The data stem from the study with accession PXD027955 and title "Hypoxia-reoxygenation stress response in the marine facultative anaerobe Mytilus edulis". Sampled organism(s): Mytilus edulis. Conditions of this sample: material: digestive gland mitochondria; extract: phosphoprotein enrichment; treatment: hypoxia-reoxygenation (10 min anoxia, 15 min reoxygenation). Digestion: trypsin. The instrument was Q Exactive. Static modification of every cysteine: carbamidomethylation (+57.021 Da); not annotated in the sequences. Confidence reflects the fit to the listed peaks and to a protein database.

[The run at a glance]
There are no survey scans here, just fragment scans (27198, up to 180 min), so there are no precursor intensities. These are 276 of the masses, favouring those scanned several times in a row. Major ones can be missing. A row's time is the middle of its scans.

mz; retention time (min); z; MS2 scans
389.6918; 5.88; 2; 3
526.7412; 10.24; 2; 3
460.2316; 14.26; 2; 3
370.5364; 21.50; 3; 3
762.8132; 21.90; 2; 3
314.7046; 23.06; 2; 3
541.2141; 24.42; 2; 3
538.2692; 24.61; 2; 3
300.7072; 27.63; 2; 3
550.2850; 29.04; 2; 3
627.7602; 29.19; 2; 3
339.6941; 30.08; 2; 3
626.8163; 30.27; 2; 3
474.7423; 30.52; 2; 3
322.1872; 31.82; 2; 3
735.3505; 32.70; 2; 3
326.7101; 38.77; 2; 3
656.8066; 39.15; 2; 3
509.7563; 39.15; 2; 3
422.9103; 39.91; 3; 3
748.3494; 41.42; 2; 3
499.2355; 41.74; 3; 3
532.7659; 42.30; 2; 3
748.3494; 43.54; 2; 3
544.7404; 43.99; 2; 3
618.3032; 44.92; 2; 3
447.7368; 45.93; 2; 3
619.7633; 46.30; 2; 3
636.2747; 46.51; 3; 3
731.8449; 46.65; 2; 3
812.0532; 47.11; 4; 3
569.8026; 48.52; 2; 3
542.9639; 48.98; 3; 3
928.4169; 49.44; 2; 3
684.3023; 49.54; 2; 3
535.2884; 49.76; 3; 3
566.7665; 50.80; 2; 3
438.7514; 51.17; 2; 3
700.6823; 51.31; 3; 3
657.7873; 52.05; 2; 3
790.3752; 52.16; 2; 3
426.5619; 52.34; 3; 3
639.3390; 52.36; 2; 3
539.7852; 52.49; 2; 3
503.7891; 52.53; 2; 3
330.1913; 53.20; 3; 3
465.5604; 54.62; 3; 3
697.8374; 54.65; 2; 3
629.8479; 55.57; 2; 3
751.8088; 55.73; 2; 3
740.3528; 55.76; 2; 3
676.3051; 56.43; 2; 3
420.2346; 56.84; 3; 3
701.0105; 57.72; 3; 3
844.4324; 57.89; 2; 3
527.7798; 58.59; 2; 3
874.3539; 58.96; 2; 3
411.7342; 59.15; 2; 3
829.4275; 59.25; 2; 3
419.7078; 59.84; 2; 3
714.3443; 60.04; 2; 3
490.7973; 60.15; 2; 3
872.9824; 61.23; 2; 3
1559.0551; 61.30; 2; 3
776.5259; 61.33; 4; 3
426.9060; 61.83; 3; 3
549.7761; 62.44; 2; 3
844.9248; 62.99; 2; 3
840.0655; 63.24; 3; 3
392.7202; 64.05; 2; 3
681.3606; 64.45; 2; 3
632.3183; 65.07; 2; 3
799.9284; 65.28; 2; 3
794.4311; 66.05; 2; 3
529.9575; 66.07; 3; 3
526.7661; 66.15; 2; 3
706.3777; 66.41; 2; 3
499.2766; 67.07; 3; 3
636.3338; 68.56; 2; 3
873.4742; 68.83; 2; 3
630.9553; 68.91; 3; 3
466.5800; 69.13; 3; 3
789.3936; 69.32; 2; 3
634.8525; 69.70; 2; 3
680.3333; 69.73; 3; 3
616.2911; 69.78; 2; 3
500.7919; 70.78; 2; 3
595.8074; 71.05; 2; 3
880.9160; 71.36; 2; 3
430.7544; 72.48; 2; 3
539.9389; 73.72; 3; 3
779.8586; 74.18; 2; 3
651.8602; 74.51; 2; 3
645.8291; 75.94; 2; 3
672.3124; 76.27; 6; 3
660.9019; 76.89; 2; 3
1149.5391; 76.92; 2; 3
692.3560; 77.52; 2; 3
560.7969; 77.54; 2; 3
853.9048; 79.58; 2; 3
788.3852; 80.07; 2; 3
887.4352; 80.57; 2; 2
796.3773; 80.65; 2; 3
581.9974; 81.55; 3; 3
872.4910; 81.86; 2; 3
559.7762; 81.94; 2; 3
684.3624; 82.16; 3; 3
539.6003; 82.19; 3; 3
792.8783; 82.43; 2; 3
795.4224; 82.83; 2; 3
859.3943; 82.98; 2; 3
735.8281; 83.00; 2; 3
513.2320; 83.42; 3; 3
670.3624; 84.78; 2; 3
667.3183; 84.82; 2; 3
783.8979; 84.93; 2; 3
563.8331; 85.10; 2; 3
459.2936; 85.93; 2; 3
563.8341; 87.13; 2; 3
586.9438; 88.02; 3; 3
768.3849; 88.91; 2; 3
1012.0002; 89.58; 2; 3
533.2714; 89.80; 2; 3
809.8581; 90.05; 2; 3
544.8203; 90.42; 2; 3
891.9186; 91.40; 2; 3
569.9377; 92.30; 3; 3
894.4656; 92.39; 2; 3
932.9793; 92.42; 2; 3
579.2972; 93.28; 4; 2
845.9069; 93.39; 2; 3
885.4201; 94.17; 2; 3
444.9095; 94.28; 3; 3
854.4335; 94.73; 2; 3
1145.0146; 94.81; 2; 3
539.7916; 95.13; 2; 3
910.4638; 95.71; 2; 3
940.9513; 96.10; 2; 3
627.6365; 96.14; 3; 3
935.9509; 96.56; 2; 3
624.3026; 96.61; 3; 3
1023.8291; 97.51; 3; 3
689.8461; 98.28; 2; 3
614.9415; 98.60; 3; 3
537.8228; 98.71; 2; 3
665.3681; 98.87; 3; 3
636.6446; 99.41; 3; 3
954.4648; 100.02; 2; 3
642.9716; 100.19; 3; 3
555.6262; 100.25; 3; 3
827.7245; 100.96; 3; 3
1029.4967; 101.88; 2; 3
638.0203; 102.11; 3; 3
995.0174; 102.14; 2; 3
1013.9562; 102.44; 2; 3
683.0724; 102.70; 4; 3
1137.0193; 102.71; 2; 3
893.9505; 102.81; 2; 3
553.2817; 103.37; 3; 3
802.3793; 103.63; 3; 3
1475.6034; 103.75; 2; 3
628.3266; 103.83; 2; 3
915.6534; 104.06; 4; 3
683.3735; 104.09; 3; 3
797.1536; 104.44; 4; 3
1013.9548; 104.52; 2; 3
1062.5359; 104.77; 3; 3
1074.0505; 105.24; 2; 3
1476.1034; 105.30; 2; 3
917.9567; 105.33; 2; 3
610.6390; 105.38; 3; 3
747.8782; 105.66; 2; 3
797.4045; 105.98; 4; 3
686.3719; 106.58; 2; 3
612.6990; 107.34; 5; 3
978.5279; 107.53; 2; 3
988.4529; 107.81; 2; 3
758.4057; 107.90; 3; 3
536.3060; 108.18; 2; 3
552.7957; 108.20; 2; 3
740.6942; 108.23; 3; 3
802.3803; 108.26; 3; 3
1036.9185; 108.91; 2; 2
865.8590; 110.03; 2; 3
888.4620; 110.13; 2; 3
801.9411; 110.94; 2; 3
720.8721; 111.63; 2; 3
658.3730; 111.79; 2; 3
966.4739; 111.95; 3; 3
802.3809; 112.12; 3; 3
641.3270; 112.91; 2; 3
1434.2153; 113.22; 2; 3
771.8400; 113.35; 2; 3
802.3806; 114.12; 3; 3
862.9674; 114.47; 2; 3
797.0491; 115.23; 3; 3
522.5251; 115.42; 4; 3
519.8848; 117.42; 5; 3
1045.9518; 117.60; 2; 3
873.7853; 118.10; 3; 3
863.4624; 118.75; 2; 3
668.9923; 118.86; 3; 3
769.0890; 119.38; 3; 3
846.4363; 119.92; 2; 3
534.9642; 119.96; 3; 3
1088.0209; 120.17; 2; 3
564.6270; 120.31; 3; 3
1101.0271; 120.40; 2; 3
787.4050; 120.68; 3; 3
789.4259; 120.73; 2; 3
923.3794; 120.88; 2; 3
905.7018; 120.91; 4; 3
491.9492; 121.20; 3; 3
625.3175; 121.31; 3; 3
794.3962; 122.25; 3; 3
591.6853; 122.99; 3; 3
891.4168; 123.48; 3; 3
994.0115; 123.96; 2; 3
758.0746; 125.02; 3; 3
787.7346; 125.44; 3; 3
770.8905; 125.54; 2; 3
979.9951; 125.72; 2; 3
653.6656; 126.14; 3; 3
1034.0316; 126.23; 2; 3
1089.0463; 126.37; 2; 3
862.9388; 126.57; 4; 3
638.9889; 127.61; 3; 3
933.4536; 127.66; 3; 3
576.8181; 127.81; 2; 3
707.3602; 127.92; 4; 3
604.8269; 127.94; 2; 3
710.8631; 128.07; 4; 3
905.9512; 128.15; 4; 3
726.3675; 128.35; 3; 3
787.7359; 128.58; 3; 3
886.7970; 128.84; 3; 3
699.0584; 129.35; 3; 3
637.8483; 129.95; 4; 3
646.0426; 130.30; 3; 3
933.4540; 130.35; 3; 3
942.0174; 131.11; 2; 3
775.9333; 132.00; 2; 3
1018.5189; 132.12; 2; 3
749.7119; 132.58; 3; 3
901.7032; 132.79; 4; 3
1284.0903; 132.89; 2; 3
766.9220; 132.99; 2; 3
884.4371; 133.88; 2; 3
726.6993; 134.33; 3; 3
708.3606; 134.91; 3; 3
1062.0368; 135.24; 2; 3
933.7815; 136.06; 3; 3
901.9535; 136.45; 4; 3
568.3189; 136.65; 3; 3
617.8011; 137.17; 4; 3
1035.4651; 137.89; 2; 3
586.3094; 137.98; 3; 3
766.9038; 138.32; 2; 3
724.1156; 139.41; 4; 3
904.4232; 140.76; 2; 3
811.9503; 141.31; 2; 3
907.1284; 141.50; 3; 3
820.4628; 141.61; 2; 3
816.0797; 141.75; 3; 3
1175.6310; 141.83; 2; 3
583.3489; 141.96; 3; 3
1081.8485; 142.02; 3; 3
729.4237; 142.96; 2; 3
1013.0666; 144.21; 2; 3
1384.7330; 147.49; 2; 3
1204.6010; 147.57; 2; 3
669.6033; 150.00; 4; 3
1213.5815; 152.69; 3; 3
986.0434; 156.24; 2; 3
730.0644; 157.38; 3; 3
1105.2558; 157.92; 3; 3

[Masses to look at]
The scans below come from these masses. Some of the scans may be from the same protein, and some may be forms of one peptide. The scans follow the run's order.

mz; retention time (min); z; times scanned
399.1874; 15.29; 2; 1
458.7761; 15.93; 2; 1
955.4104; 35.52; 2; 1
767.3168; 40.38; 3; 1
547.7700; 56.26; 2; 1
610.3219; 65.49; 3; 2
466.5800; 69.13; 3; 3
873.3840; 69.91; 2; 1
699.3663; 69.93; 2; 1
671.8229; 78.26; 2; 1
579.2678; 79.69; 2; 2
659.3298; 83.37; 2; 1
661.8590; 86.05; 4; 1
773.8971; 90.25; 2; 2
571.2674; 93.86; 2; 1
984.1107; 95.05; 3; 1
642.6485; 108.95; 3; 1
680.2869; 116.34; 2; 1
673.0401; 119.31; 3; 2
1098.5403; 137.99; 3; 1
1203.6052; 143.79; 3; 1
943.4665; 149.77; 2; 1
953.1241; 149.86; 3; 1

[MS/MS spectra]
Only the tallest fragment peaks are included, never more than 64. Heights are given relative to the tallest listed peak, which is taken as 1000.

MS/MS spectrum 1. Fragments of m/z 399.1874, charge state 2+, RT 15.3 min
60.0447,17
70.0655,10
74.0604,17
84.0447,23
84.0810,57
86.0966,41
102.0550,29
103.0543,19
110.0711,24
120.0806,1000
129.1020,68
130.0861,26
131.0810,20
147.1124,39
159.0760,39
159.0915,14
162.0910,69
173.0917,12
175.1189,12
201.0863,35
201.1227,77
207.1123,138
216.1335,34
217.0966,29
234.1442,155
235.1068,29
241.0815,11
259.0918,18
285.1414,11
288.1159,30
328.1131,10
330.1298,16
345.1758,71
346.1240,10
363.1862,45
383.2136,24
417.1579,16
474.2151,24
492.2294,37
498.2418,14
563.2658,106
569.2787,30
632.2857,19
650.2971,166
Labelled peaks: [(120.08, "imm(F)"), (650.30, "y6"), (234.14, "y2"), (207.11, "a2"), (563.27, "y5"), (345.18, "y3-H2O"), (129.10, "y1-H2O"), (84.08, "imm(K-NH3)"), (363.19, "y3"), (159.08, "int SA"), (147.11, "y1"), (492.23, "y4"), (201.09, "int AE"), (216.13, "y2-H2O"), (288.12, "int SAE"), (217.10, "b2-H2O"), (235.11, "b2"), (102.06, "imm(E)"), (130.09, "y1-NH3"), (474.22, "y4-H2O"), (84.04, "imm(E-H2O)"), (131.08, "int SA-CO"), (632.29, "y6-H2O"), (259.09, "int EE"), (60.04, "imm(S)"), (417.16, "int SAEE"), (330.13, "int AEE"), (173.09, "int AE-CO"), (241.08, "int EE-H2O"), (328.11, "int EES-H2O"), (346.12, "int EES")]
Candidate: FSAEESK, 95%
From: LLGL (MEDL_1869, A0A8S3PRL2)

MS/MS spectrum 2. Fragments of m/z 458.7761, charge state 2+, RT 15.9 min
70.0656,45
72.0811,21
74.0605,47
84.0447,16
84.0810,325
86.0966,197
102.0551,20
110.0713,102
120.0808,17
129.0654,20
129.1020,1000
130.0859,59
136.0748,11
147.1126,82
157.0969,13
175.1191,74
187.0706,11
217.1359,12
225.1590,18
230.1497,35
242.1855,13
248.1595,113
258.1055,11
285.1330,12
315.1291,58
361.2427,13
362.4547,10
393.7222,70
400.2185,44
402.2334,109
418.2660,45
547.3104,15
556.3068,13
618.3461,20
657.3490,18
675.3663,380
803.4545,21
Labelled peaks: [(129.10, "y1-H2O"), (675.37, "y7"), (84.08, "imm(K-NH3)"), (86.10, "imm(L/I)"), (248.16, "y2"), (402.23, "y8^2+"), (147.11, "y1"), (393.72, "y8-NH3^2+"), (130.09, "y1-NH3"), (315.13, "int GAEG"), (74.06, "imm(T)"), (418.27, "y4"), (230.15, "y2-H2O"), (803.45, "y8"), (102.06, "imm(E)"), (618.35, "y6"), (225.16, "b2-NH3"), (657.35, "y7-H2O"), (84.04, "imm(E-H2O)"), (547.31, "y5"), (361.24, "y3"), (242.19, "b2"), (556.31, "b6"), (258.11, "int GAE")]
Candidate: LKGAEGITK, 99%
From: LLGL (MEDL_1869, A0A8S3PRL2)

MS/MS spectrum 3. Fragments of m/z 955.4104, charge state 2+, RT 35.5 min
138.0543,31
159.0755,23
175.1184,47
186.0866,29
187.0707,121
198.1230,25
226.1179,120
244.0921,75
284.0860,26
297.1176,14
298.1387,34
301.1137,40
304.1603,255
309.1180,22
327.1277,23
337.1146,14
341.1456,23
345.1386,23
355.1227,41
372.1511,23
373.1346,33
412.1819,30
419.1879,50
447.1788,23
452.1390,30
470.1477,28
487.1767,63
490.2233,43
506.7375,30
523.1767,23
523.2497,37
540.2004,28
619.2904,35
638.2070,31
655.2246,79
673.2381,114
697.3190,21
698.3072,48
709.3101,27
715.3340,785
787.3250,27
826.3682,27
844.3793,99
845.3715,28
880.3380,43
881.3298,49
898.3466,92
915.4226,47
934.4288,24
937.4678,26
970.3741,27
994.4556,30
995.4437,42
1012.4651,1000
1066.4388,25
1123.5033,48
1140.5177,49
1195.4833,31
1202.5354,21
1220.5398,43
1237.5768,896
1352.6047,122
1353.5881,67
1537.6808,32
Labelled peaks: [(1012.47, "y9"), (1237.58, "y11"), (715.33, "y6"), (304.16, "y2"), (1352.60, "y12"), (187.07, "b2"), (226.12, "int PQ"), (673.24, "b7"), (844.38, "y7"), (898.35, "b9"), (655.22, "b7-H2O"), (244.09, "b3"), (419.19, "y3"), (1140.52, "y10"), (881.33, "b9-NH3"), (1123.50, "y10-NH3"), (698.31, "y6-NH3"), (175.12, "y1"), (490.22, "y4"), (1220.54, "y11-NH3"), (880.34, "b9-H2O"), (995.44, "y9-NH3"), (355.12, "b4-H2O"), (301.11, "int GQD"), (523.25, "int PQPAE"), (619.29, "y11^2+"), (298.14, "int PAE"), (373.13, "b4"), (1537.68, "y14"), (1195.48, "b12"), (994.46, "y9-H2O"), (412.18, "int PQAD"), (506.74, "y9^2+"), (186.09, "int GQ"), (540.20, "b6-H2O"), (826.37, "y7-H2O"), (198.12, "int PQ-CO"), (1066.44, "b11"), (159.08, "a2"), (372.15, "int GEGQ"), (341.15, "int QDP"), (345.14, "a4"), (697.32, "y6-H2O")]
Candidate: GEGEGQDPQPAEPQADER, 99%
From: Proteasome subunit alpha type (MEDL_52999, A0A8S3UDK6)

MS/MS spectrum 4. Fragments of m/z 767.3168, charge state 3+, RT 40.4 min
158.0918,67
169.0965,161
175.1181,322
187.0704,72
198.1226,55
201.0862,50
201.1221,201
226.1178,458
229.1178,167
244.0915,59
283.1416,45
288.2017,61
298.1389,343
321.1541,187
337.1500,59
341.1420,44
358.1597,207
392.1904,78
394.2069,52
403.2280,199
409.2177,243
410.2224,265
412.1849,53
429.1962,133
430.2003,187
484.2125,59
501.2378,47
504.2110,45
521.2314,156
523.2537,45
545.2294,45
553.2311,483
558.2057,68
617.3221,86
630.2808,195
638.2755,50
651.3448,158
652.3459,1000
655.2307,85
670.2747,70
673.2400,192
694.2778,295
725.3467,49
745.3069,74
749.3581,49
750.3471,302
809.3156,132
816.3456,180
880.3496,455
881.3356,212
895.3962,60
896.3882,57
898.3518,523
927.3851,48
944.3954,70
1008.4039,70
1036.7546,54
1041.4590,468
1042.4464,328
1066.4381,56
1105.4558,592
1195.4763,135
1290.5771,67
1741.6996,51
Compared with scan 3, the neutral mass is about 390.12 Da heavier. Recurring here: scan 3's b2, b3, b7, b9, b11 and b12. Moved by the same mass: that scan's y2 to 694.28 (y5 here), y3 to 809.32 (y6 here), y4 to 880.35 (y7 here), y6 to 1105.46 (y9 here).
Labelled peaks: [(1105.46, "y9"), (898.35, "b9"), (553.23, "y9^2+"), (1041.46, "y9-CH4SO"), (880.35, "y7"), (298.14, "int PAE"), (694.28, "y5"), (630.28, "y5-CH4SO"), (673.24, "b7"), (816.35, "y7-CH4SO"), (521.23, "y9-CH4SO^2+"), (1195.48, "b12"), (809.32, "y6"), (655.23, "b7-H2O"), (745.31, "y6-CH4SO"), (187.07, "b2"), (1008.40, "y8"), (244.09, "b3"), (1066.44, "b11"), (394.21, "int PQPA"), (927.39, "y16-NH3^2+"), (501.24, "y4-CH4SO"), (341.14, "int QDP")]
Candidate: GEGEGQDPQPAEPQADERM(ox)DQ, 99%
From: Proteasome subunit alpha type (MEDL_52999, A0A8S3UDK6)

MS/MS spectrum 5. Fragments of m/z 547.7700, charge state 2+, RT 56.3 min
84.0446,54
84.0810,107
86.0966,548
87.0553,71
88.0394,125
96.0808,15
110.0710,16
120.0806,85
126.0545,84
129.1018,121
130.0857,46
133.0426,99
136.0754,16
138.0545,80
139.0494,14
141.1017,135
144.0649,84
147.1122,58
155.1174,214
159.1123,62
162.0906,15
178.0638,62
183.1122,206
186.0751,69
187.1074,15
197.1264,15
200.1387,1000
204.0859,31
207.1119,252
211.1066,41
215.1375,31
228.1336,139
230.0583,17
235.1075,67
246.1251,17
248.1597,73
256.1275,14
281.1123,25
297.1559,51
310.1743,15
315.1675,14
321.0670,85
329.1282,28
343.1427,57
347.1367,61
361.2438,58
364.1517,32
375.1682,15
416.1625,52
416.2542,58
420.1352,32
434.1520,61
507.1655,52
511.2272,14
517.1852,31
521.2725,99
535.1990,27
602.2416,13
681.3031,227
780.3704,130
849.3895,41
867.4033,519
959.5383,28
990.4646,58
Labelled peaks: [(200.14, "a2"), (86.10, "imm(L/I)"), (867.40, "y7"), (681.30, "y5"), (228.13, "b2"), (780.37, "y6"), (129.10, "y1-H2O"), (84.08, "imm(K-NH3)"), (521.27, "y4"), (133.04, "imm(C(cam))"), (321.07, "int CC"), (248.16, "y2"), (87.06, "a1"), (159.11, "int SV-CO"), (347.14, "int SVC"), (434.15, "int CCL"), (147.11, "y1"), (361.24, "y3"), (507.17, "int SVCC"), (297.16, "b3-H2O"), (130.09, "y1-NH3"), (849.39, "y7-H2O"), (211.11, "b2-NH3"), (420.14, "int VCC"), (215.14, "int LT"), (329.13, "int SVC-H2O"), (535.20, "int CCLT"), (375.17, "int CLT"), (197.13, "int LT-H2O"), (187.11, "int SV"), (315.17, "b3")]
Candidate: NISVCCLTK, 99%
From: LLGL (MEDL_1869, A0A8S3PRL2)

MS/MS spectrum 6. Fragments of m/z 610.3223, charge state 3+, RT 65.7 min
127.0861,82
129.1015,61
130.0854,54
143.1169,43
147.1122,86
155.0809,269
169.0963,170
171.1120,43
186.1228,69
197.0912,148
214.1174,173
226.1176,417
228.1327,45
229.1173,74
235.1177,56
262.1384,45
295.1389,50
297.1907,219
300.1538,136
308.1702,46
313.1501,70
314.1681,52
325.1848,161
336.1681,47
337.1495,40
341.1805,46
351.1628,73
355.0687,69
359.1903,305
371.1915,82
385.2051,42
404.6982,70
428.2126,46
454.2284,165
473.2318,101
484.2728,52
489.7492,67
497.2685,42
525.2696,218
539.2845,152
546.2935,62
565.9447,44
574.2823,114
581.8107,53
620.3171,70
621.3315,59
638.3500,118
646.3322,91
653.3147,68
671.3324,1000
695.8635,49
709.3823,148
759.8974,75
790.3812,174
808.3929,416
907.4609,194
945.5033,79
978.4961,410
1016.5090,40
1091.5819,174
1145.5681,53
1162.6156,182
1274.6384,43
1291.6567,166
Labelled peaks: [(671.33, "y6"), (226.12, "int PGA"), (808.39, "y7"), (978.50, "y9"), (359.19, "y3"), (155.08, "int PG"), (907.46, "y8"), (1162.62, "y11"), (1091.58, "y10"), (790.38, "y7-H2O"), (214.12, "b2"), (1291.66, "y12"), (454.23, "y8^2+"), (325.18, "int PGAV"), (539.28, "y16^3+"), (197.09, "b2-NH3"), (300.15, "int AVE"), (574.28, "y5"), (473.23, "y4"), (646.33, "y12^2+"), (147.11, "y1"), (371.19, "int AVEA"), (127.09, "int PG-CO"), (759.90, "y15^2+"), (229.12, "int VE"), (351.16, "b4-NH3"), (313.15, "int PTN"), (404.70, "y7^2+"), (186.12, "a2"), (489.75, "y9^2+"), (546.29, "y10^2+"), (129.10, "y1-H2O"), (235.12, "int HP"), (130.09, "y1-NH3"), (581.81, "y11^2+"), (314.17, "int EAI"), (295.14, "int PTN-H2O"), (695.86, "y13^2+"), (336.17, "y6^2+"), (308.17, "int AVH"), (341.18, "y3-H2O"), (262.14, "y2"), (228.13, "int GAV"), (143.12, "int AV-CO"), (171.11, "int AV"), (1274.64, "y12-NH3"), (385.21, "int EAIA")]
Candidate: VNPGAVEAIAVHPTNPDK, 99%
From: LLGL (MEDL_1869, A0A8S3PRL2)

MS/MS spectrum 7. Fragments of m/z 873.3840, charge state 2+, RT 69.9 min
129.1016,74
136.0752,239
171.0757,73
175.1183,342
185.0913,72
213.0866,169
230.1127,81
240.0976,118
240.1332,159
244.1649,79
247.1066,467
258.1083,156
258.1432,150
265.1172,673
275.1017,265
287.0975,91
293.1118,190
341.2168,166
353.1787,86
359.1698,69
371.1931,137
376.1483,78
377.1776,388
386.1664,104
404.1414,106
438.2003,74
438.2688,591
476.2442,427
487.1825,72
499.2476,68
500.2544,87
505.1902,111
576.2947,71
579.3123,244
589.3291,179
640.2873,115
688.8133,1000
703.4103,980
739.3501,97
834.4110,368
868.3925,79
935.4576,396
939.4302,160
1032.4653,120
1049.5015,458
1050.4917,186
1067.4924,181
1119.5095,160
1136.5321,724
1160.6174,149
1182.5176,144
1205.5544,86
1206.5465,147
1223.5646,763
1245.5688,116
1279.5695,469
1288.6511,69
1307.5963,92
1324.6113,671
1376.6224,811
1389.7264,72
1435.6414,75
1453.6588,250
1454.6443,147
Labelled peaks: [(1223.56, "y11"), (1136.53, "y10"), (265.12, "a2"), (1324.61, "y12"), (1049.50, "y9"), (476.24, "y4"), (935.46, "y8"), (377.18, "y3"), (834.41, "y7"), (175.12, "y1"), (275.10, "b2-H2O"), (1453.66, "y13"), (136.08, "imm(Y)"), (293.11, "b2"), (589.33, "y5"), (1119.51, "y10-NH3"), (1206.55, "y11-NH3"), (1032.47, "y9-NH3"), (505.19, "b4-H2O"), (404.14, "b3-H2O"), (1307.60, "y12-NH3"), (1205.55, "y11-H2O"), (1435.64, "y13-H2O"), (359.17, "y3-H2O")]
Candidate: EYETSSNTMNIVSDR, 99%
From: LLGL (MEDL_1869, A0A8S3PRL2)
Probable second peptide in the scan: QELPPDQAEYCIQR [z=2] - b2 258.11, b3 371.19, y4 576.29, y5 739.35, y6 868.39, y7 939.43, y8 1067.49, y9 1182.52, y10 1279.57, y11 1376.62

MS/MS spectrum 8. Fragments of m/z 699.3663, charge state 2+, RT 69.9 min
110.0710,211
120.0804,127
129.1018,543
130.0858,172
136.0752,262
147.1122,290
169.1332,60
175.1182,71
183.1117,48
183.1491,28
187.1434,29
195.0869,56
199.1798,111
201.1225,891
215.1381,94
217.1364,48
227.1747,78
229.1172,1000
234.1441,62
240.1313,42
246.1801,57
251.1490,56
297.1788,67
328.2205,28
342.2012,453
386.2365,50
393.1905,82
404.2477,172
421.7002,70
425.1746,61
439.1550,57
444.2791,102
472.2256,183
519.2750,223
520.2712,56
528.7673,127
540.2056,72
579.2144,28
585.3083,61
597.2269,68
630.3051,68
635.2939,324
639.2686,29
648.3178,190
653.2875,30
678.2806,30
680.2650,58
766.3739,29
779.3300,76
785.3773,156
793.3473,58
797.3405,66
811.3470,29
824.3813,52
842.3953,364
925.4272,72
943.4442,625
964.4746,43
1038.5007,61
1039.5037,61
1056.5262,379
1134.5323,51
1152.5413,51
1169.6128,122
Labelled peaks: [(229.12, "b2"), (201.12, "a2"), (943.44, "y9"), (129.10, "y1-H2O"), (342.20, "b3"), (1056.53, "y10"), (842.40, "y8"), (147.11, "y1"), (519.28, "y5"), (110.07, "imm(H)"), (648.32, "y6"), (472.23, "y9^2+"), (130.09, "y1-NH3"), (404.25, "y4"), (785.38, "y7"), (528.77, "y10^2+"), (1169.61, "y11"), (199.18, "int LL-CO"), (215.14, "int LT"), (393.19, "y7^2+"), (227.17, "int LL"), (925.43, "y9-H2O"), (421.70, "y8^2+"), (630.31, "y6-H2O"), (1039.50, "y10-NH3"), (585.31, "y11^2+"), (425.17, "int TGHE"), (439.16, "int GHED"), (246.18, "y2"), (195.09, "int GH"), (824.38, "y8-H2O"), (1152.54, "b11"), (1134.53, "b11-H2O"), (386.24, "y4-H2O"), (187.14, "int LT-CO"), (328.22, "int LLT")]
Candidate: DLLLTGHEDGTVK, 99%
From: LLGL (MEDL_1869, A0A8S3PRL2)

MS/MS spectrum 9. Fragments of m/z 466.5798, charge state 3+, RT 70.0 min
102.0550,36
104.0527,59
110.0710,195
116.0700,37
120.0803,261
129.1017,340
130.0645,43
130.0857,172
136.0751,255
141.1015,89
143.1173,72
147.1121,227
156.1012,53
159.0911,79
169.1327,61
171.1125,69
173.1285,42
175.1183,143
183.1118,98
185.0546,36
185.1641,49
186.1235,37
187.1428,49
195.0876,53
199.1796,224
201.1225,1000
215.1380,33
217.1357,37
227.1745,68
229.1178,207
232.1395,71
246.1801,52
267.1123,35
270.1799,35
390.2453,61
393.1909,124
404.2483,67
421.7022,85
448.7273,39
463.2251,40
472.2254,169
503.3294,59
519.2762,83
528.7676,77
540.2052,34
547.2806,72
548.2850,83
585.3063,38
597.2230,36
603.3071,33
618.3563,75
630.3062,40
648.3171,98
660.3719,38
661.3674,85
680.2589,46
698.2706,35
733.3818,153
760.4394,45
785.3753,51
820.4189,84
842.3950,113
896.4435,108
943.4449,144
Same neutral mass as scan 8, at another charge and at about the same time. Recurring here: scan 8's y7, y7^2+, y8, y8^2+, y9, y9^2+, y10^2+ and y11^2+.
Labelled peaks: [(201.12, "a2"), (129.10, "y1-H2O"), (147.11, "y1"), (199.18, "int LL-CO"), (229.12, "b2"), (110.07, "imm(H)"), (130.09, "y1-NH3"), (472.23, "y9^2+"), (943.44, "y9"), (393.19, "y7^2+"), (842.40, "y8"), (648.32, "y6"), (421.70, "y8^2+"), (519.28, "y5"), (528.77, "y10^2+"), (227.17, "int LL"), (404.25, "y4"), (195.09, "int GH"), (246.18, "y2"), (785.38, "y7"), (187.14, "int LT-CO"), (463.23, "y9-H2O^2+"), (630.31, "y6-H2O"), (585.31, "y11^2+"), (102.06, "imm(E)"), (215.14, "int LT")]
Candidate: DLLLTGHEDGTVK, 99%
From: LLGL (MEDL_1869, A0A8S3PRL2)

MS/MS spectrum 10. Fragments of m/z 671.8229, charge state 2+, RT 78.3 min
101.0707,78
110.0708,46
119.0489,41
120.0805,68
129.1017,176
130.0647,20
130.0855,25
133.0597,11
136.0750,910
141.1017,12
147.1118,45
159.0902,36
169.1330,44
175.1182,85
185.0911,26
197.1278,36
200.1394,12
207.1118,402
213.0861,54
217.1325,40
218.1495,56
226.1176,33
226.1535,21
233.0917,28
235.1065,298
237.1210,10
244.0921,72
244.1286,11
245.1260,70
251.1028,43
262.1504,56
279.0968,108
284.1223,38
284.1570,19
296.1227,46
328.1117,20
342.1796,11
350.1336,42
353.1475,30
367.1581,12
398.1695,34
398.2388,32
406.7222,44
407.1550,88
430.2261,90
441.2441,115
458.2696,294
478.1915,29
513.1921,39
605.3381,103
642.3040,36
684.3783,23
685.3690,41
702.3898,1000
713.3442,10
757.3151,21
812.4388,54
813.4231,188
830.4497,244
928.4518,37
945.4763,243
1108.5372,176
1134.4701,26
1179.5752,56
Labelled peaks: [(702.39, "y6"), (136.08, "imm(Y)"), (207.11, "a2"), (235.11, "b2"), (458.27, "y4"), (830.45, "y7"), (945.48, "y8"), (813.42, "y7-NH3"), (1108.54, "y9"), (441.24, "y4-NH3"), (279.10, "int YD"), (605.34, "y5"), (407.16, "int YDQ"), (175.12, "y1"), (101.07, "imm(Q)"), (244.09, "int DQ"), (245.13, "y2-NH3"), (120.08, "imm(F)"), (262.15, "y2"), (1179.58, "y10"), (812.44, "y7-H2O"), (169.13, "int PV-CO"), (406.72, "y7-H2O^2+"), (251.10, "int YD-CO"), (350.13, "int AYD"), (685.37, "y6-NH3"), (513.19, "b4"), (928.45, "y8-NH3"), (197.13, "int PV"), (398.17, "b3"), (226.12, "int QP"), (478.19, "int AYDQ"), (684.38, "y6-H2O"), (284.16, "int PVS"), (342.18, "int PFP")]
Candidate: YAYDQPFPVSR, 99%
From: Proteasome subunit alpha type (MEDL_52999, A0A8S3UDK6)

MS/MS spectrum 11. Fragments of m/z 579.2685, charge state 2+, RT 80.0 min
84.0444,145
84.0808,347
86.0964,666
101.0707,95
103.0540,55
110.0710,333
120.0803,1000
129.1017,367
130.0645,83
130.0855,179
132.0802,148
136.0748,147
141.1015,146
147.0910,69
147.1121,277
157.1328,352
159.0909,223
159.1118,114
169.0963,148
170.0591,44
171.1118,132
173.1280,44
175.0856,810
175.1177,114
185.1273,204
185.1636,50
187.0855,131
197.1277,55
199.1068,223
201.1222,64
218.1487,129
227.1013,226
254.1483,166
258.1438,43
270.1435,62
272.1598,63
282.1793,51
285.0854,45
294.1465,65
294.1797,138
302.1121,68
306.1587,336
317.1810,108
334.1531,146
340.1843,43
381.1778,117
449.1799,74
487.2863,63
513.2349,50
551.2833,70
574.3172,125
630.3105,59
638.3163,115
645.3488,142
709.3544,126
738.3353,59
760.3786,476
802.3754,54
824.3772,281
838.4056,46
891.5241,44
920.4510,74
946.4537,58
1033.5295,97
Labelled peaks: [(120.08, "imm(F)"), (86.10, "imm(L/I)"), (760.38, "y8-CH4SO"), (129.10, "y1-H2O"), (84.08, "imm(K-NH3)"), (306.16, "a2"), (824.38, "y8"), (147.11, "y1"), (159.09, "imm(W)"), (130.09, "y1-NH3"), (334.15, "b2"), (645.35, "y7-CH4SO"), (709.35, "y7"), (574.32, "y6-CH4SO"), (381.18, "y3"), (638.32, "y6"), (317.18, "y3-CH4SO"), (449.18, "b3"), (551.28, "y5"), (294.15, "y2"), (487.29, "y5-CH4SO"), (946.45, "y9-CH4SO"), (258.14, "int SGL")]
Candidate: FWDASGLSM(ox)K, 99%
From: LLGL (MEDL_1869, A0A8S3PRL2)

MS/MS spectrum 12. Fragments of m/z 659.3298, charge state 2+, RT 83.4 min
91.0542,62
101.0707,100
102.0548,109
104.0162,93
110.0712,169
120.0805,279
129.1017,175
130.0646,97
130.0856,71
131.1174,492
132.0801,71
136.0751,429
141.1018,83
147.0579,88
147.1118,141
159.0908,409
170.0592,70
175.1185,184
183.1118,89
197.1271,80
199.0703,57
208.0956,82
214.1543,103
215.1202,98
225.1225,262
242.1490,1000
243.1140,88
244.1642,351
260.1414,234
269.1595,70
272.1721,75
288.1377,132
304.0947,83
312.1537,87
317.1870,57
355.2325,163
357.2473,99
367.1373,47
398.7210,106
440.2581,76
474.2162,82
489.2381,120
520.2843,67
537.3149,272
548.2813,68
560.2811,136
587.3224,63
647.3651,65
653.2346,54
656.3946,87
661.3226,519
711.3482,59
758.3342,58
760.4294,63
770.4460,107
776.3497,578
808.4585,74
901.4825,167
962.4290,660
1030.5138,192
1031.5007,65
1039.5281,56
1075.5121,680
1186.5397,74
Labelled peaks: [(242.15, "b2"), (1075.51, "y9"), (962.43, "y8"), (776.35, "y7"), (661.32, "y6"), (159.09, "imm(W)"), (225.12, "b2-NH3"), (175.12, "y1"), (355.23, "b3"), (560.28, "y5"), (489.24, "y4"), (102.05, "imm(E)"), (214.15, "a2"), (101.07, "imm(Q)"), (1186.54, "y10-NH3"), (758.33, "y7-H2O")]
Candidate: LQIWDTAGQER via the M+1 peak, 90%
From: RAB1A (MEDL_18719, A0A8S3RBN7)

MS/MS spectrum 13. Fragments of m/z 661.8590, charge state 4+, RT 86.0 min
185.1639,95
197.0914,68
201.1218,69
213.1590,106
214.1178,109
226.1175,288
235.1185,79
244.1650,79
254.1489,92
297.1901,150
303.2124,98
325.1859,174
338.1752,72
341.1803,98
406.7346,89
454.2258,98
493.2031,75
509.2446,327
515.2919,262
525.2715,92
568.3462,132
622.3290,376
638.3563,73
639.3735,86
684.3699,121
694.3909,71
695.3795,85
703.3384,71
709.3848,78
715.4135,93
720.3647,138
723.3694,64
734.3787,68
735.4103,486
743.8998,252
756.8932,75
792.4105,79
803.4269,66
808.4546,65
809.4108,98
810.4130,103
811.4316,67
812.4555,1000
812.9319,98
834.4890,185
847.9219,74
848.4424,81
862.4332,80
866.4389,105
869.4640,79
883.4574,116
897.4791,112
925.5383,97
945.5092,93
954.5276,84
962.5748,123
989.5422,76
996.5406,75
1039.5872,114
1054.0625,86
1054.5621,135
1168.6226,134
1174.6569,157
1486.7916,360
Relative to scan 6, this peptide measures about 815.46 Da heavier. Shared peaks include that scan's b2. Moved by the same mass, divided by the ion's charge: scan 6's y1 to 962.57 (y8 here), y3 to 1174.66 (y10 here), y6 to 1486.79 (y13 here), y6^2+ to 743.90 (y13^2+ here), y9^2+ to 897.48 (y16^2+ here).
Labelled peaks: [(735.41, "y6"), (622.33, "y5"), (1486.79, "y13"), (509.24, "y4"), (226.12, "int PGA"), (743.90, "y13^2+"), (834.49, "y7"), (325.19, "int PGAV"), (1174.66, "y10"), (720.36, "b8-H2O"), (1054.56, "y19^2+ isotope"), (962.57, "y8"), (897.48, "y16^2+"), (214.12, "b2"), (341.18, "int PDK"), (454.23, "int PGAVE"), (945.51, "y17-NH3^2+"), (1054.06, "y19^2+"), (695.38, "y12^2+"), (989.54, "y18^2+"), (197.09, "b2-NH3"), (803.43, "y14-H2O^2+")]
Candidate: VNPGAVEAIAVHPTNPDKVLIGYNR, 99%
From: LLGL (MEDL_1869, A0A8S3PRL2)

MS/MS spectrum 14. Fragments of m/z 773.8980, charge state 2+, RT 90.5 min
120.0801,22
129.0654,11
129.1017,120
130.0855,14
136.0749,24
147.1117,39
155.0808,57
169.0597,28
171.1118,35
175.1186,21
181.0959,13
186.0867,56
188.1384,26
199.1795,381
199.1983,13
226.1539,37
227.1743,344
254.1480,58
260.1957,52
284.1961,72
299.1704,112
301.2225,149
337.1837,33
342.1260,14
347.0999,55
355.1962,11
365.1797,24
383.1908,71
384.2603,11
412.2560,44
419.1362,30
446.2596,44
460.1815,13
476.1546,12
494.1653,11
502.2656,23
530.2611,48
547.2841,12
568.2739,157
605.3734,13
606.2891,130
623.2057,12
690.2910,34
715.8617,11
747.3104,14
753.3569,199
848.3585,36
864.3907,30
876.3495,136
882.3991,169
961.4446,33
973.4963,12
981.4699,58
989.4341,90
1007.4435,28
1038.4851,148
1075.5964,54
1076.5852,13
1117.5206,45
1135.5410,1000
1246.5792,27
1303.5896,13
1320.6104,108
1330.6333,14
Labelled peaks: [(1135.54, "y10"), (199.18, "a2"), (227.17, "b2"), (753.36, "y6"), (882.40, "y7"), (568.27, "y10^2+"), (1038.49, "y9"), (606.29, "y5"), (129.10, "y1-H2O"), (299.17, "int LGQ"), (1320.61, "y12"), (284.20, "b3"), (383.19, "int PGVE"), (981.47, "y8"), (254.15, "int PGV"), (155.08, "int PG"), (186.09, "int GQ"), (347.10, "int CGE"), (260.20, "y2"), (530.26, "int PGVEF"), (1117.52, "y10-H2O"), (446.26, "y4"), (412.26, "b4"), (147.11, "y1"), (171.11, "int LG"), (690.29, "int PGVEFC"), (864.39, "y7-H2O"), (1246.58, "y11-NH3"), (120.08, "imm(F)"), (130.09, "y1-NH3"), (1303.59, "y12-NH3"), (460.18, "int CGEL"), (494.17, "int EFCG"), (384.26, "a4")]
Candidate: ILGQPGVEFCGELK, 99%
From: LLGL (MEDL_1869, A0A8S3PRL2)

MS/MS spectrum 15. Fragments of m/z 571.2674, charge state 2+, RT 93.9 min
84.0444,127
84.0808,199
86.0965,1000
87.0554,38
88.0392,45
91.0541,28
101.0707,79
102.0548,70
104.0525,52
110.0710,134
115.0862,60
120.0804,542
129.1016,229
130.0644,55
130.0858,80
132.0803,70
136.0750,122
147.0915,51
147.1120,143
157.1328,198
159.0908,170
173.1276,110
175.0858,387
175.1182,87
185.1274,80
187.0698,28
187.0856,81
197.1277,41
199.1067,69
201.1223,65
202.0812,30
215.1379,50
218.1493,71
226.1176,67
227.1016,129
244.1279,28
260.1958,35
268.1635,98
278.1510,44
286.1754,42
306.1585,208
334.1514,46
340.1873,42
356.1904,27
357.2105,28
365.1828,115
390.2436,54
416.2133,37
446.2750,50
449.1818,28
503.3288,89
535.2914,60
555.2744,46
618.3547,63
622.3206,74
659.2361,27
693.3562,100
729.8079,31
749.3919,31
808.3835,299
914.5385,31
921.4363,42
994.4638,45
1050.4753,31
Relative to scan 11, this peptide measures about 16.00 Da lighter. The peaks in common include that scan's b2, b3 and y1. Moved by the same mass: scan 11's y2 to 278.15, y3 to 365.18, y5 to 535.29, y6 to 622.32, y7 to 693.36.
Labelled peaks: [(86.10, "imm(L/I)"), (120.08, "imm(F)"), (808.38, "y8"), (129.10, "y1-H2O"), (306.16, "a2"), (84.08, "imm(K-NH3)"), (159.09, "imm(W)"), (147.11, "y1"), (365.18, "y3"), (173.13, "int LS-CO"), (693.36, "y7"), (130.09, "y1-NH3"), (622.32, "y6"), (201.12, "int LS"), (535.29, "y5"), (104.05, "imm(M)"), (334.15, "b2"), (994.46, "y9"), (88.04, "imm(D)"), (278.15, "y2"), (187.07, "int DA"), (449.18, "b3")]
Candidate: FWDASGLSMK, 99%
From: LLGL (MEDL_1869, A0A8S3PRL2)

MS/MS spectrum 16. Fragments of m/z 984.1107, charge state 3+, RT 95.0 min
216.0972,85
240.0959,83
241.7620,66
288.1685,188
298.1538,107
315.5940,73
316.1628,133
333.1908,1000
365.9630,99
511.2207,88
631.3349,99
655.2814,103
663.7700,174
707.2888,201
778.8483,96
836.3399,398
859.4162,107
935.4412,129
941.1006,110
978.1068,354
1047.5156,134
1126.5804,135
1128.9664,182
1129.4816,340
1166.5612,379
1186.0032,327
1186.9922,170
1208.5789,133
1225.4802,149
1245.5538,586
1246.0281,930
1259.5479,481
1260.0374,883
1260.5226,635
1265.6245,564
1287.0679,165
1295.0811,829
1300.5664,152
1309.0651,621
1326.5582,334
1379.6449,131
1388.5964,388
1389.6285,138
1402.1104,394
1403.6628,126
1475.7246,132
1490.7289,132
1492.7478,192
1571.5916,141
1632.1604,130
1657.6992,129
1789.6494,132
Labelled peaks: [(333.19, "y2"), (1309.07, "b22^2+"), (1265.62, "y10"), (1259.55, "b21^2+"), (836.34, "b6"), (1402.11, "b23^2+"), (1166.56, "y9"), (978.11, "precursor-NH3^3+"), (1326.56, "b11"), (1186.00, "b20^2+"), (707.29, "b5"), (1492.75, "y12"), (1128.97, "b19^2+"), (663.77, "b11^2+"), (1300.57, "b22-NH3^2+"), (1225.48, "b10"), (316.16, "y2-NH3"), (1475.72, "y12-NH3"), (216.10, "int NT")]
Candidate: EEREYETSSNTMNIVSDRDNFVWK via the M+1 peak, 99%
From: LLGL (MEDL_1869, A0A8S3PRL2)

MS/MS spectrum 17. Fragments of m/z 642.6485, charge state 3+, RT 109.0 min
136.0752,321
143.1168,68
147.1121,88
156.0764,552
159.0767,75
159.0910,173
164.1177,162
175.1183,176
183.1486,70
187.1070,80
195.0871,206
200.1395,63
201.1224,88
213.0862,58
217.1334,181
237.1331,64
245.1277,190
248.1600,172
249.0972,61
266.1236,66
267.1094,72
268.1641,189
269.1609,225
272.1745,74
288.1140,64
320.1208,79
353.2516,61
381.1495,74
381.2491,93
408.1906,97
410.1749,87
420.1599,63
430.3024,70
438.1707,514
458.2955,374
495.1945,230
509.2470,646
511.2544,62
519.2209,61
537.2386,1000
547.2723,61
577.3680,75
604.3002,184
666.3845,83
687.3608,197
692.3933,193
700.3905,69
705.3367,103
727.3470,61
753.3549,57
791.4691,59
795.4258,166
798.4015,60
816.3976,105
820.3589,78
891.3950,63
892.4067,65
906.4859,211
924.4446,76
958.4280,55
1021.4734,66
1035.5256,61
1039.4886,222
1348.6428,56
Labelled peaks: [(438.17, "b4"), (495.19, "b5"), (906.49, "y8"), (692.39, "y6"), (268.16, "int GPL"), (705.34, "b7"), (147.11, "y1"), (410.17, "a4"), (820.36, "b8"), (577.37, "y5"), (267.11, "b2"), (430.30, "y4"), (288.11, "b6-NH3^2+"), (420.16, "b4-H2O"), (891.40, "b9"), (249.10, "b2-H2O"), (1035.53, "y9"), (791.47, "y7")]
Candidate: EHGNGPLDAEDVDFGLIK, 99%
From: Enhancer of mRNA-decapping protein 4 WD40 repeat region domain-containing protein (MEDL_24785, A0A8S3RQL2)

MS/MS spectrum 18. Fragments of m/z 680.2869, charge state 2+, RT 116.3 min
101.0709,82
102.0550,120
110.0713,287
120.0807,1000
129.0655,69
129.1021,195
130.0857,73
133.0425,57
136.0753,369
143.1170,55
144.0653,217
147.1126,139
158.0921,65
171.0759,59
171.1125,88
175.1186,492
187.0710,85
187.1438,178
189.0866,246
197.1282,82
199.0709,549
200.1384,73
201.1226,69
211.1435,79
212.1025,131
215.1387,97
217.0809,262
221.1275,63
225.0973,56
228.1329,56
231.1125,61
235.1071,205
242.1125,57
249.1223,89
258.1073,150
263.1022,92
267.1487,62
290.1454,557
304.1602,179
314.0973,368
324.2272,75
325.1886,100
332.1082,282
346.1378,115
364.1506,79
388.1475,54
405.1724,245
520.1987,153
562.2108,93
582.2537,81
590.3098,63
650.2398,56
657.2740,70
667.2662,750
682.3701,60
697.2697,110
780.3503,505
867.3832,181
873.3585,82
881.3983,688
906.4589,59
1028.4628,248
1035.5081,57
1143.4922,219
Labelled peaks: [(120.08, "imm(F)"), (667.27, "y5"), (881.40, "y7"), (290.15, "y2"), (199.07, "b2-H2O"), (780.35, "y6"), (175.12, "y1"), (314.10, "b3-H2O"), (332.11, "b3"), (217.08, "b2"), (1028.46, "y8"), (189.09, "a2"), (405.17, "y3"), (1143.49, "y9"), (235.11, "int DF-CO"), (187.14, "int TI-CO"), (520.20, "y4"), (346.14, "int TDF-H2O"), (215.14, "int TI"), (562.21, "b5-H2O"), (263.10, "int DF"), (249.12, "int FT"), (197.13, "int TI-H2O"), (364.15, "int TDF"), (158.09, "y1-NH3"), (221.13, "int FT-CO"), (231.11, "int FT-H2O"), (650.24, "y5-NH3"), (388.15, "y3-NH3")]
Candidate: DTDFTIFDDDR, 99%
From: Proteasome subunit alpha type (MEDL_52999, A0A8S3UDK6)

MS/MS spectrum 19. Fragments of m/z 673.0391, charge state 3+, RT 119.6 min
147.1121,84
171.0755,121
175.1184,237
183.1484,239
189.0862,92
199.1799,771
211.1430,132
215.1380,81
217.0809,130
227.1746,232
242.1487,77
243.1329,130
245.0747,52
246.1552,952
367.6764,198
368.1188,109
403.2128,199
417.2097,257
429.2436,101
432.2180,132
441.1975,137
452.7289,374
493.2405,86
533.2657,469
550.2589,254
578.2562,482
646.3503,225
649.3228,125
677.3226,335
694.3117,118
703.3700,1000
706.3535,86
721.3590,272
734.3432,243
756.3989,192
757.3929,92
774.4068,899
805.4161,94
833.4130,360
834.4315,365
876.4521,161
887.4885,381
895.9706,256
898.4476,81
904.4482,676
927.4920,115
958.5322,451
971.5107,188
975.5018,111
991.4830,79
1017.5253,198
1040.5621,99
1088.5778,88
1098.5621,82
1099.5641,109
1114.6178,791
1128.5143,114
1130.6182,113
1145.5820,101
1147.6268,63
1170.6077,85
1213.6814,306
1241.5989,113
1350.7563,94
Labelled peaks: [(703.37, "y7"), (246.16, "y2"), (774.41, "y8"), (1114.62, "y12"), (199.18, "a2"), (578.26, "int PIDDH"), (533.27, "y5"), (958.53, "y10"), (887.49, "y9"), (677.32, "int PIDDHV"), (1213.68, "y13"), (895.97, "y18^2+"), (183.15, "int LP-CO"), (175.12, "y1"), (227.17, "b2"), (646.35, "y6"), (756.40, "y8-H2O"), (441.20, "int PIDD"), (432.22, "y4"), (211.14, "int LP"), (1130.62, "b11"), (368.12, "int DDH"), (1040.56, "y11-NH3"), (1350.76, "y14"), (215.14, "int LT"), (242.15, "int IAG")]
Candidate: ILPIDDHVGVAIAGLTADAR, 99%
From: Proteasome subunit alpha type (MEDL_52999, A0A8S3UDK6)

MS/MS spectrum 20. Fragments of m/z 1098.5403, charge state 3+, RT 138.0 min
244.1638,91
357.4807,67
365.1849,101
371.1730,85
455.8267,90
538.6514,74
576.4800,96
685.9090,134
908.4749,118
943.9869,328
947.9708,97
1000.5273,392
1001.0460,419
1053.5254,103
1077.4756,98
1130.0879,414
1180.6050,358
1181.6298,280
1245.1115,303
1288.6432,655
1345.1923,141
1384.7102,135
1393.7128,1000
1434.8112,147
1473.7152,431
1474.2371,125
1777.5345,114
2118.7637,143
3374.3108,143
Labelled peaks: [(1393.71, "y25^2+"), (1288.64, "y23^2+"), (1473.72, "y26^2+"), (1130.09, "y20^2+"), (1000.53, "y18^2+"), (1180.61, "y21^2+"), (943.99, "y17^2+"), (1245.11, "y22^2+"), (1345.19, "y24^2+"), (1384.71, "y11-NH3"), (908.47, "y16^2+"), (371.17, "int CPL")]
Candidate: ISM(ox)CPLSETCVIAGTAGQVLVLQMEREER, 90%
From: LLGL (MEDL_1869, A0A8S3PRL2)

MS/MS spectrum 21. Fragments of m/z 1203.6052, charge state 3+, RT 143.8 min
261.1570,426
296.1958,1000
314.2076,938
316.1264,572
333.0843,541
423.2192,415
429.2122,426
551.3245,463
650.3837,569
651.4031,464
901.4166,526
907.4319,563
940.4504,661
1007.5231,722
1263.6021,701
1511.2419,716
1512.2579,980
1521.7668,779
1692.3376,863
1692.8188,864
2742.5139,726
Labelled peaks: [(296.20, "b3-H2O"), (314.21, "b3"), (1521.77, "y13"), (1007.52, "y8"), (1511.24, "y26^2+"), (316.13, "int WE"), (650.38, "y5"), (333.08, "int CGD"), (551.32, "y4"), (429.21, "int LWE"), (423.22, "y3")]
Candidate: LISLCGDNTITLWEINDKGENTILEDVKEFK via the M+1 peak, 40%; LISLCGDNTITLWEIN(deam)DKGENTILEDVKEFK, 10%; LISLCGDN(deam)TITLWEINDKGENTILEDVKEFK, 5%
Deamidation and a 13C precursor both add about 1 Da.
From: LLGL (MEDL_1869, A0A8S3PRL2), if the peptide is right

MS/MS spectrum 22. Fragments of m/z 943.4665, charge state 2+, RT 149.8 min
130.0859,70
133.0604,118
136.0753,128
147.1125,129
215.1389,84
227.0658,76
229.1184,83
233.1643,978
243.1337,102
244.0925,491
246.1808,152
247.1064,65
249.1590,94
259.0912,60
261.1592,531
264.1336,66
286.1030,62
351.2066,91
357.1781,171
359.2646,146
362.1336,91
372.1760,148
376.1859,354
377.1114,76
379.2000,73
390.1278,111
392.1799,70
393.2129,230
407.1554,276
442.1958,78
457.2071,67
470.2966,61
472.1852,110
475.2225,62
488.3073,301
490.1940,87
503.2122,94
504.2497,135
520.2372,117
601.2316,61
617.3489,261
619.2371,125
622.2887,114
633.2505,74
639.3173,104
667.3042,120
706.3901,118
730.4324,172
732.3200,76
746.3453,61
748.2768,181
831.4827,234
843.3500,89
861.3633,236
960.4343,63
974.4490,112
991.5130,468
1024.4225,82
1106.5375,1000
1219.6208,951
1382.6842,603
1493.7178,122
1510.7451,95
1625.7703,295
Labelled peaks: [(1106.54, "y9"), (233.16, "a2"), (1219.62, "y10"), (1382.68, "y11"), (261.16, "b2"), (244.09, "int DQ"), (991.51, "y8"), (376.19, "b3"), (488.31, "y4"), (1625.77, "y13"), (407.16, "int DQY"), (617.35, "y5"), (831.48, "y7"), (730.43, "y6"), (357.18, "int LDQ"), (246.18, "y2"), (372.18, "int LEE"), (359.26, "y3"), (504.25, "b4"), (147.11, "y1"), (136.08, "imm(Y)"), (1493.72, "y12-NH3"), (667.30, "b5"), (520.24, "int LDQY"), (243.13, "int LE"), (1510.75, "y12"), (490.19, "int LDCT"), (215.14, "int TL"), (229.12, "int LD"), (377.11, "int DCT"), (130.09, "y1-NH3"), (392.18, "int YLD"), (470.30, "y4-H2O"), (259.09, "int EE")]
Candidate: FLDQYLDCTLEELVK, 99%
From: Proteasome subunit alpha type (MEDL_52999, A0A8S3UDK6)

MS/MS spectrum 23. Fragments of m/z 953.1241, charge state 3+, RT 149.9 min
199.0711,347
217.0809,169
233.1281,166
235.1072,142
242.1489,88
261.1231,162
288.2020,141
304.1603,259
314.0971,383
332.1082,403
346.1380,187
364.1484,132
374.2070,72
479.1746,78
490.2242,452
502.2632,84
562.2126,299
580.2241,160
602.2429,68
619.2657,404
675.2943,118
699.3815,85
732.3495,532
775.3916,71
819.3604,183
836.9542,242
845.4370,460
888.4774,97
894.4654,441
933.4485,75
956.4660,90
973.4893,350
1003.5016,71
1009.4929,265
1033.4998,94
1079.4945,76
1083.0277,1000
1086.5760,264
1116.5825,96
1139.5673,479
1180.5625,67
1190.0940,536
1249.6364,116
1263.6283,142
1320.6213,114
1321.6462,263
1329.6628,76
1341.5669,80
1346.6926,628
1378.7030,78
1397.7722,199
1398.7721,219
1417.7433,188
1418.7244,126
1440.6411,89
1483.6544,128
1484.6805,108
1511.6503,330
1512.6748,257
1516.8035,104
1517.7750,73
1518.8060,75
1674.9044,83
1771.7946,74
Labelled peaks: [(1083.03, "y18^2+"), (1346.69, "y11"), (1190.09, "y20^2+"), (732.35, "y6"), (1139.57, "y19^2+"), (845.44, "y7"), (490.22, "y4"), (894.47, "y15^2+"), (619.27, "y5"), (332.11, "b3"), (314.10, "b3-H2O"), (973.49, "y8"), (199.07, "b2-H2O"), (1511.65, "b13"), (562.21, "b5-H2O"), (1009.49, "y17^2+"), (1086.58, "y9"), (304.16, "y2"), (836.95, "y14^2+"), (1417.74, "y12"), (346.14, "int TDF-H2O"), (217.08, "b2"), (233.13, "int PY-CO"), (261.12, "int PY"), (580.22, "b5"), (1263.63, "y21^2+"), (364.15, "int TDF"), (675.29, "b6-H2O"), (1249.64, "y10"), (1516.80, "y13"), (956.47, "y8-NH3"), (1440.64, "b12"), (242.15, "int LQ"), (502.26, "int PYLQ"), (1341.57, "b11"), (479.17, "b4"), (1329.66, "y11-NH3"), (1771.79, "b15"), (374.21, "int PYL"), (602.24, "y5-NH3")]
Candidate: DTDFTIFDDDRVAPYLQLIEGEER, 99%
From: Proteasome subunit alpha type (MEDL_52999, A0A8S3UDK6)

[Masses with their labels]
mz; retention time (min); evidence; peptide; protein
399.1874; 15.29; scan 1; FSAEESK; LLGL (A0A8S3PRL2)
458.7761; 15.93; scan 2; LKGAEGITK; LLGL (A0A8S3PRL2)
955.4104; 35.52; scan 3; GEGEGQDPQPAEPQADER; Proteasome subunit alpha type (A0A8S3UDK6)
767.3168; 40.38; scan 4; GEGEGQDPQPAEPQADERM(ox)DQ; Proteasome subunit alpha type (A0A8S3UDK6)
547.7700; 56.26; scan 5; NISVCCLTK; LLGL (A0A8S3PRL2)
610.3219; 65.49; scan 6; VNPGAVEAIAVHPTNPDK; LLGL (A0A8S3PRL2)
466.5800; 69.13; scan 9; DLLLTGHEDGTVK; LLGL (A0A8S3PRL2)
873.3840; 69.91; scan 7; EYETSSNTMNIVSDR; LLGL (A0A8S3PRL2)
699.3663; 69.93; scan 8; DLLLTGHEDGTVK; LLGL (A0A8S3PRL2)
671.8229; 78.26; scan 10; YAYDQPFPVSR; Proteasome subunit alpha type (A0A8S3UDK6)
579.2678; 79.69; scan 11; FWDASGLSM(ox)K; LLGL (A0A8S3PRL2)
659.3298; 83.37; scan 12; LQIWDTAGQER via the M+1 peak; RAB1A (A0A8S3RBN7)
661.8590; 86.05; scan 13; VNPGAVEAIAVHPTNPDKVLIGYNR; LLGL (A0A8S3PRL2)
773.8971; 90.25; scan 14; ILGQPGVEFCGELK; LLGL (A0A8S3PRL2)
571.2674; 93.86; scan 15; FWDASGLSMK; LLGL (A0A8S3PRL2)
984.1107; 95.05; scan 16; EEREYETSSNTMNIVSDRDNFVWK via the M+1 peak; LLGL (A0A8S3PRL2)
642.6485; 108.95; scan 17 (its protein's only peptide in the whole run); EHGNGPLDAEDVDFGLIK; Enhancer of mRNA-decapping protein 4 WD40 repeat region domain-containing protein (A0A8S3RQL2) (rests on one peptide)
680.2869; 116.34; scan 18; DTDFTIFDDDR; Proteasome subunit alpha type (A0A8S3UDK6)
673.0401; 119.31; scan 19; ILPIDDHVGVAIAGLTADAR; Proteasome subunit alpha type (A0A8S3UDK6)
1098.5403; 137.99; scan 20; ISM(ox)CPLSETCVIAGTAGQVLVLQMEREER; LLGL (A0A8S3PRL2)
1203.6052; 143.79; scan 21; LISLCGDNTITLWEINDKGENTILEDVKEFK via the M+1 peak (only a guess); LLGL (A0A8S3PRL2), if the peptide is right
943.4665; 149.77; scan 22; FLDQYLDCTLEELVK; Proteasome subunit alpha type (A0A8S3UDK6)
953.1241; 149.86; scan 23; DTDFTIFDDDRVAPYLQLIEGEER; Proteasome subunit alpha type (A0A8S3UDK6)

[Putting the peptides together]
- Scans 1, 2, 5, 6, 7, 8, 9, 11, 13, 14, 15, 16 and 20: 11 peptides of LLGL (MEDL_1869, A0A8S3PRL2). These scans cover residues 267-280, 328-334, 337-345, 389-413, 632-663 and 715-764 of its 1328 residues. Scan 21 may belong here too.
- Scans 3, 4, 10, 18, 19, 22 and 23: 7 peptides of Proteasome subunit alpha type (MEDL_52999, A0A8S3UDK6). These scans cover residues 63-82, 97-107, 175-189, 218-241 and 266-286 of its 286 residues.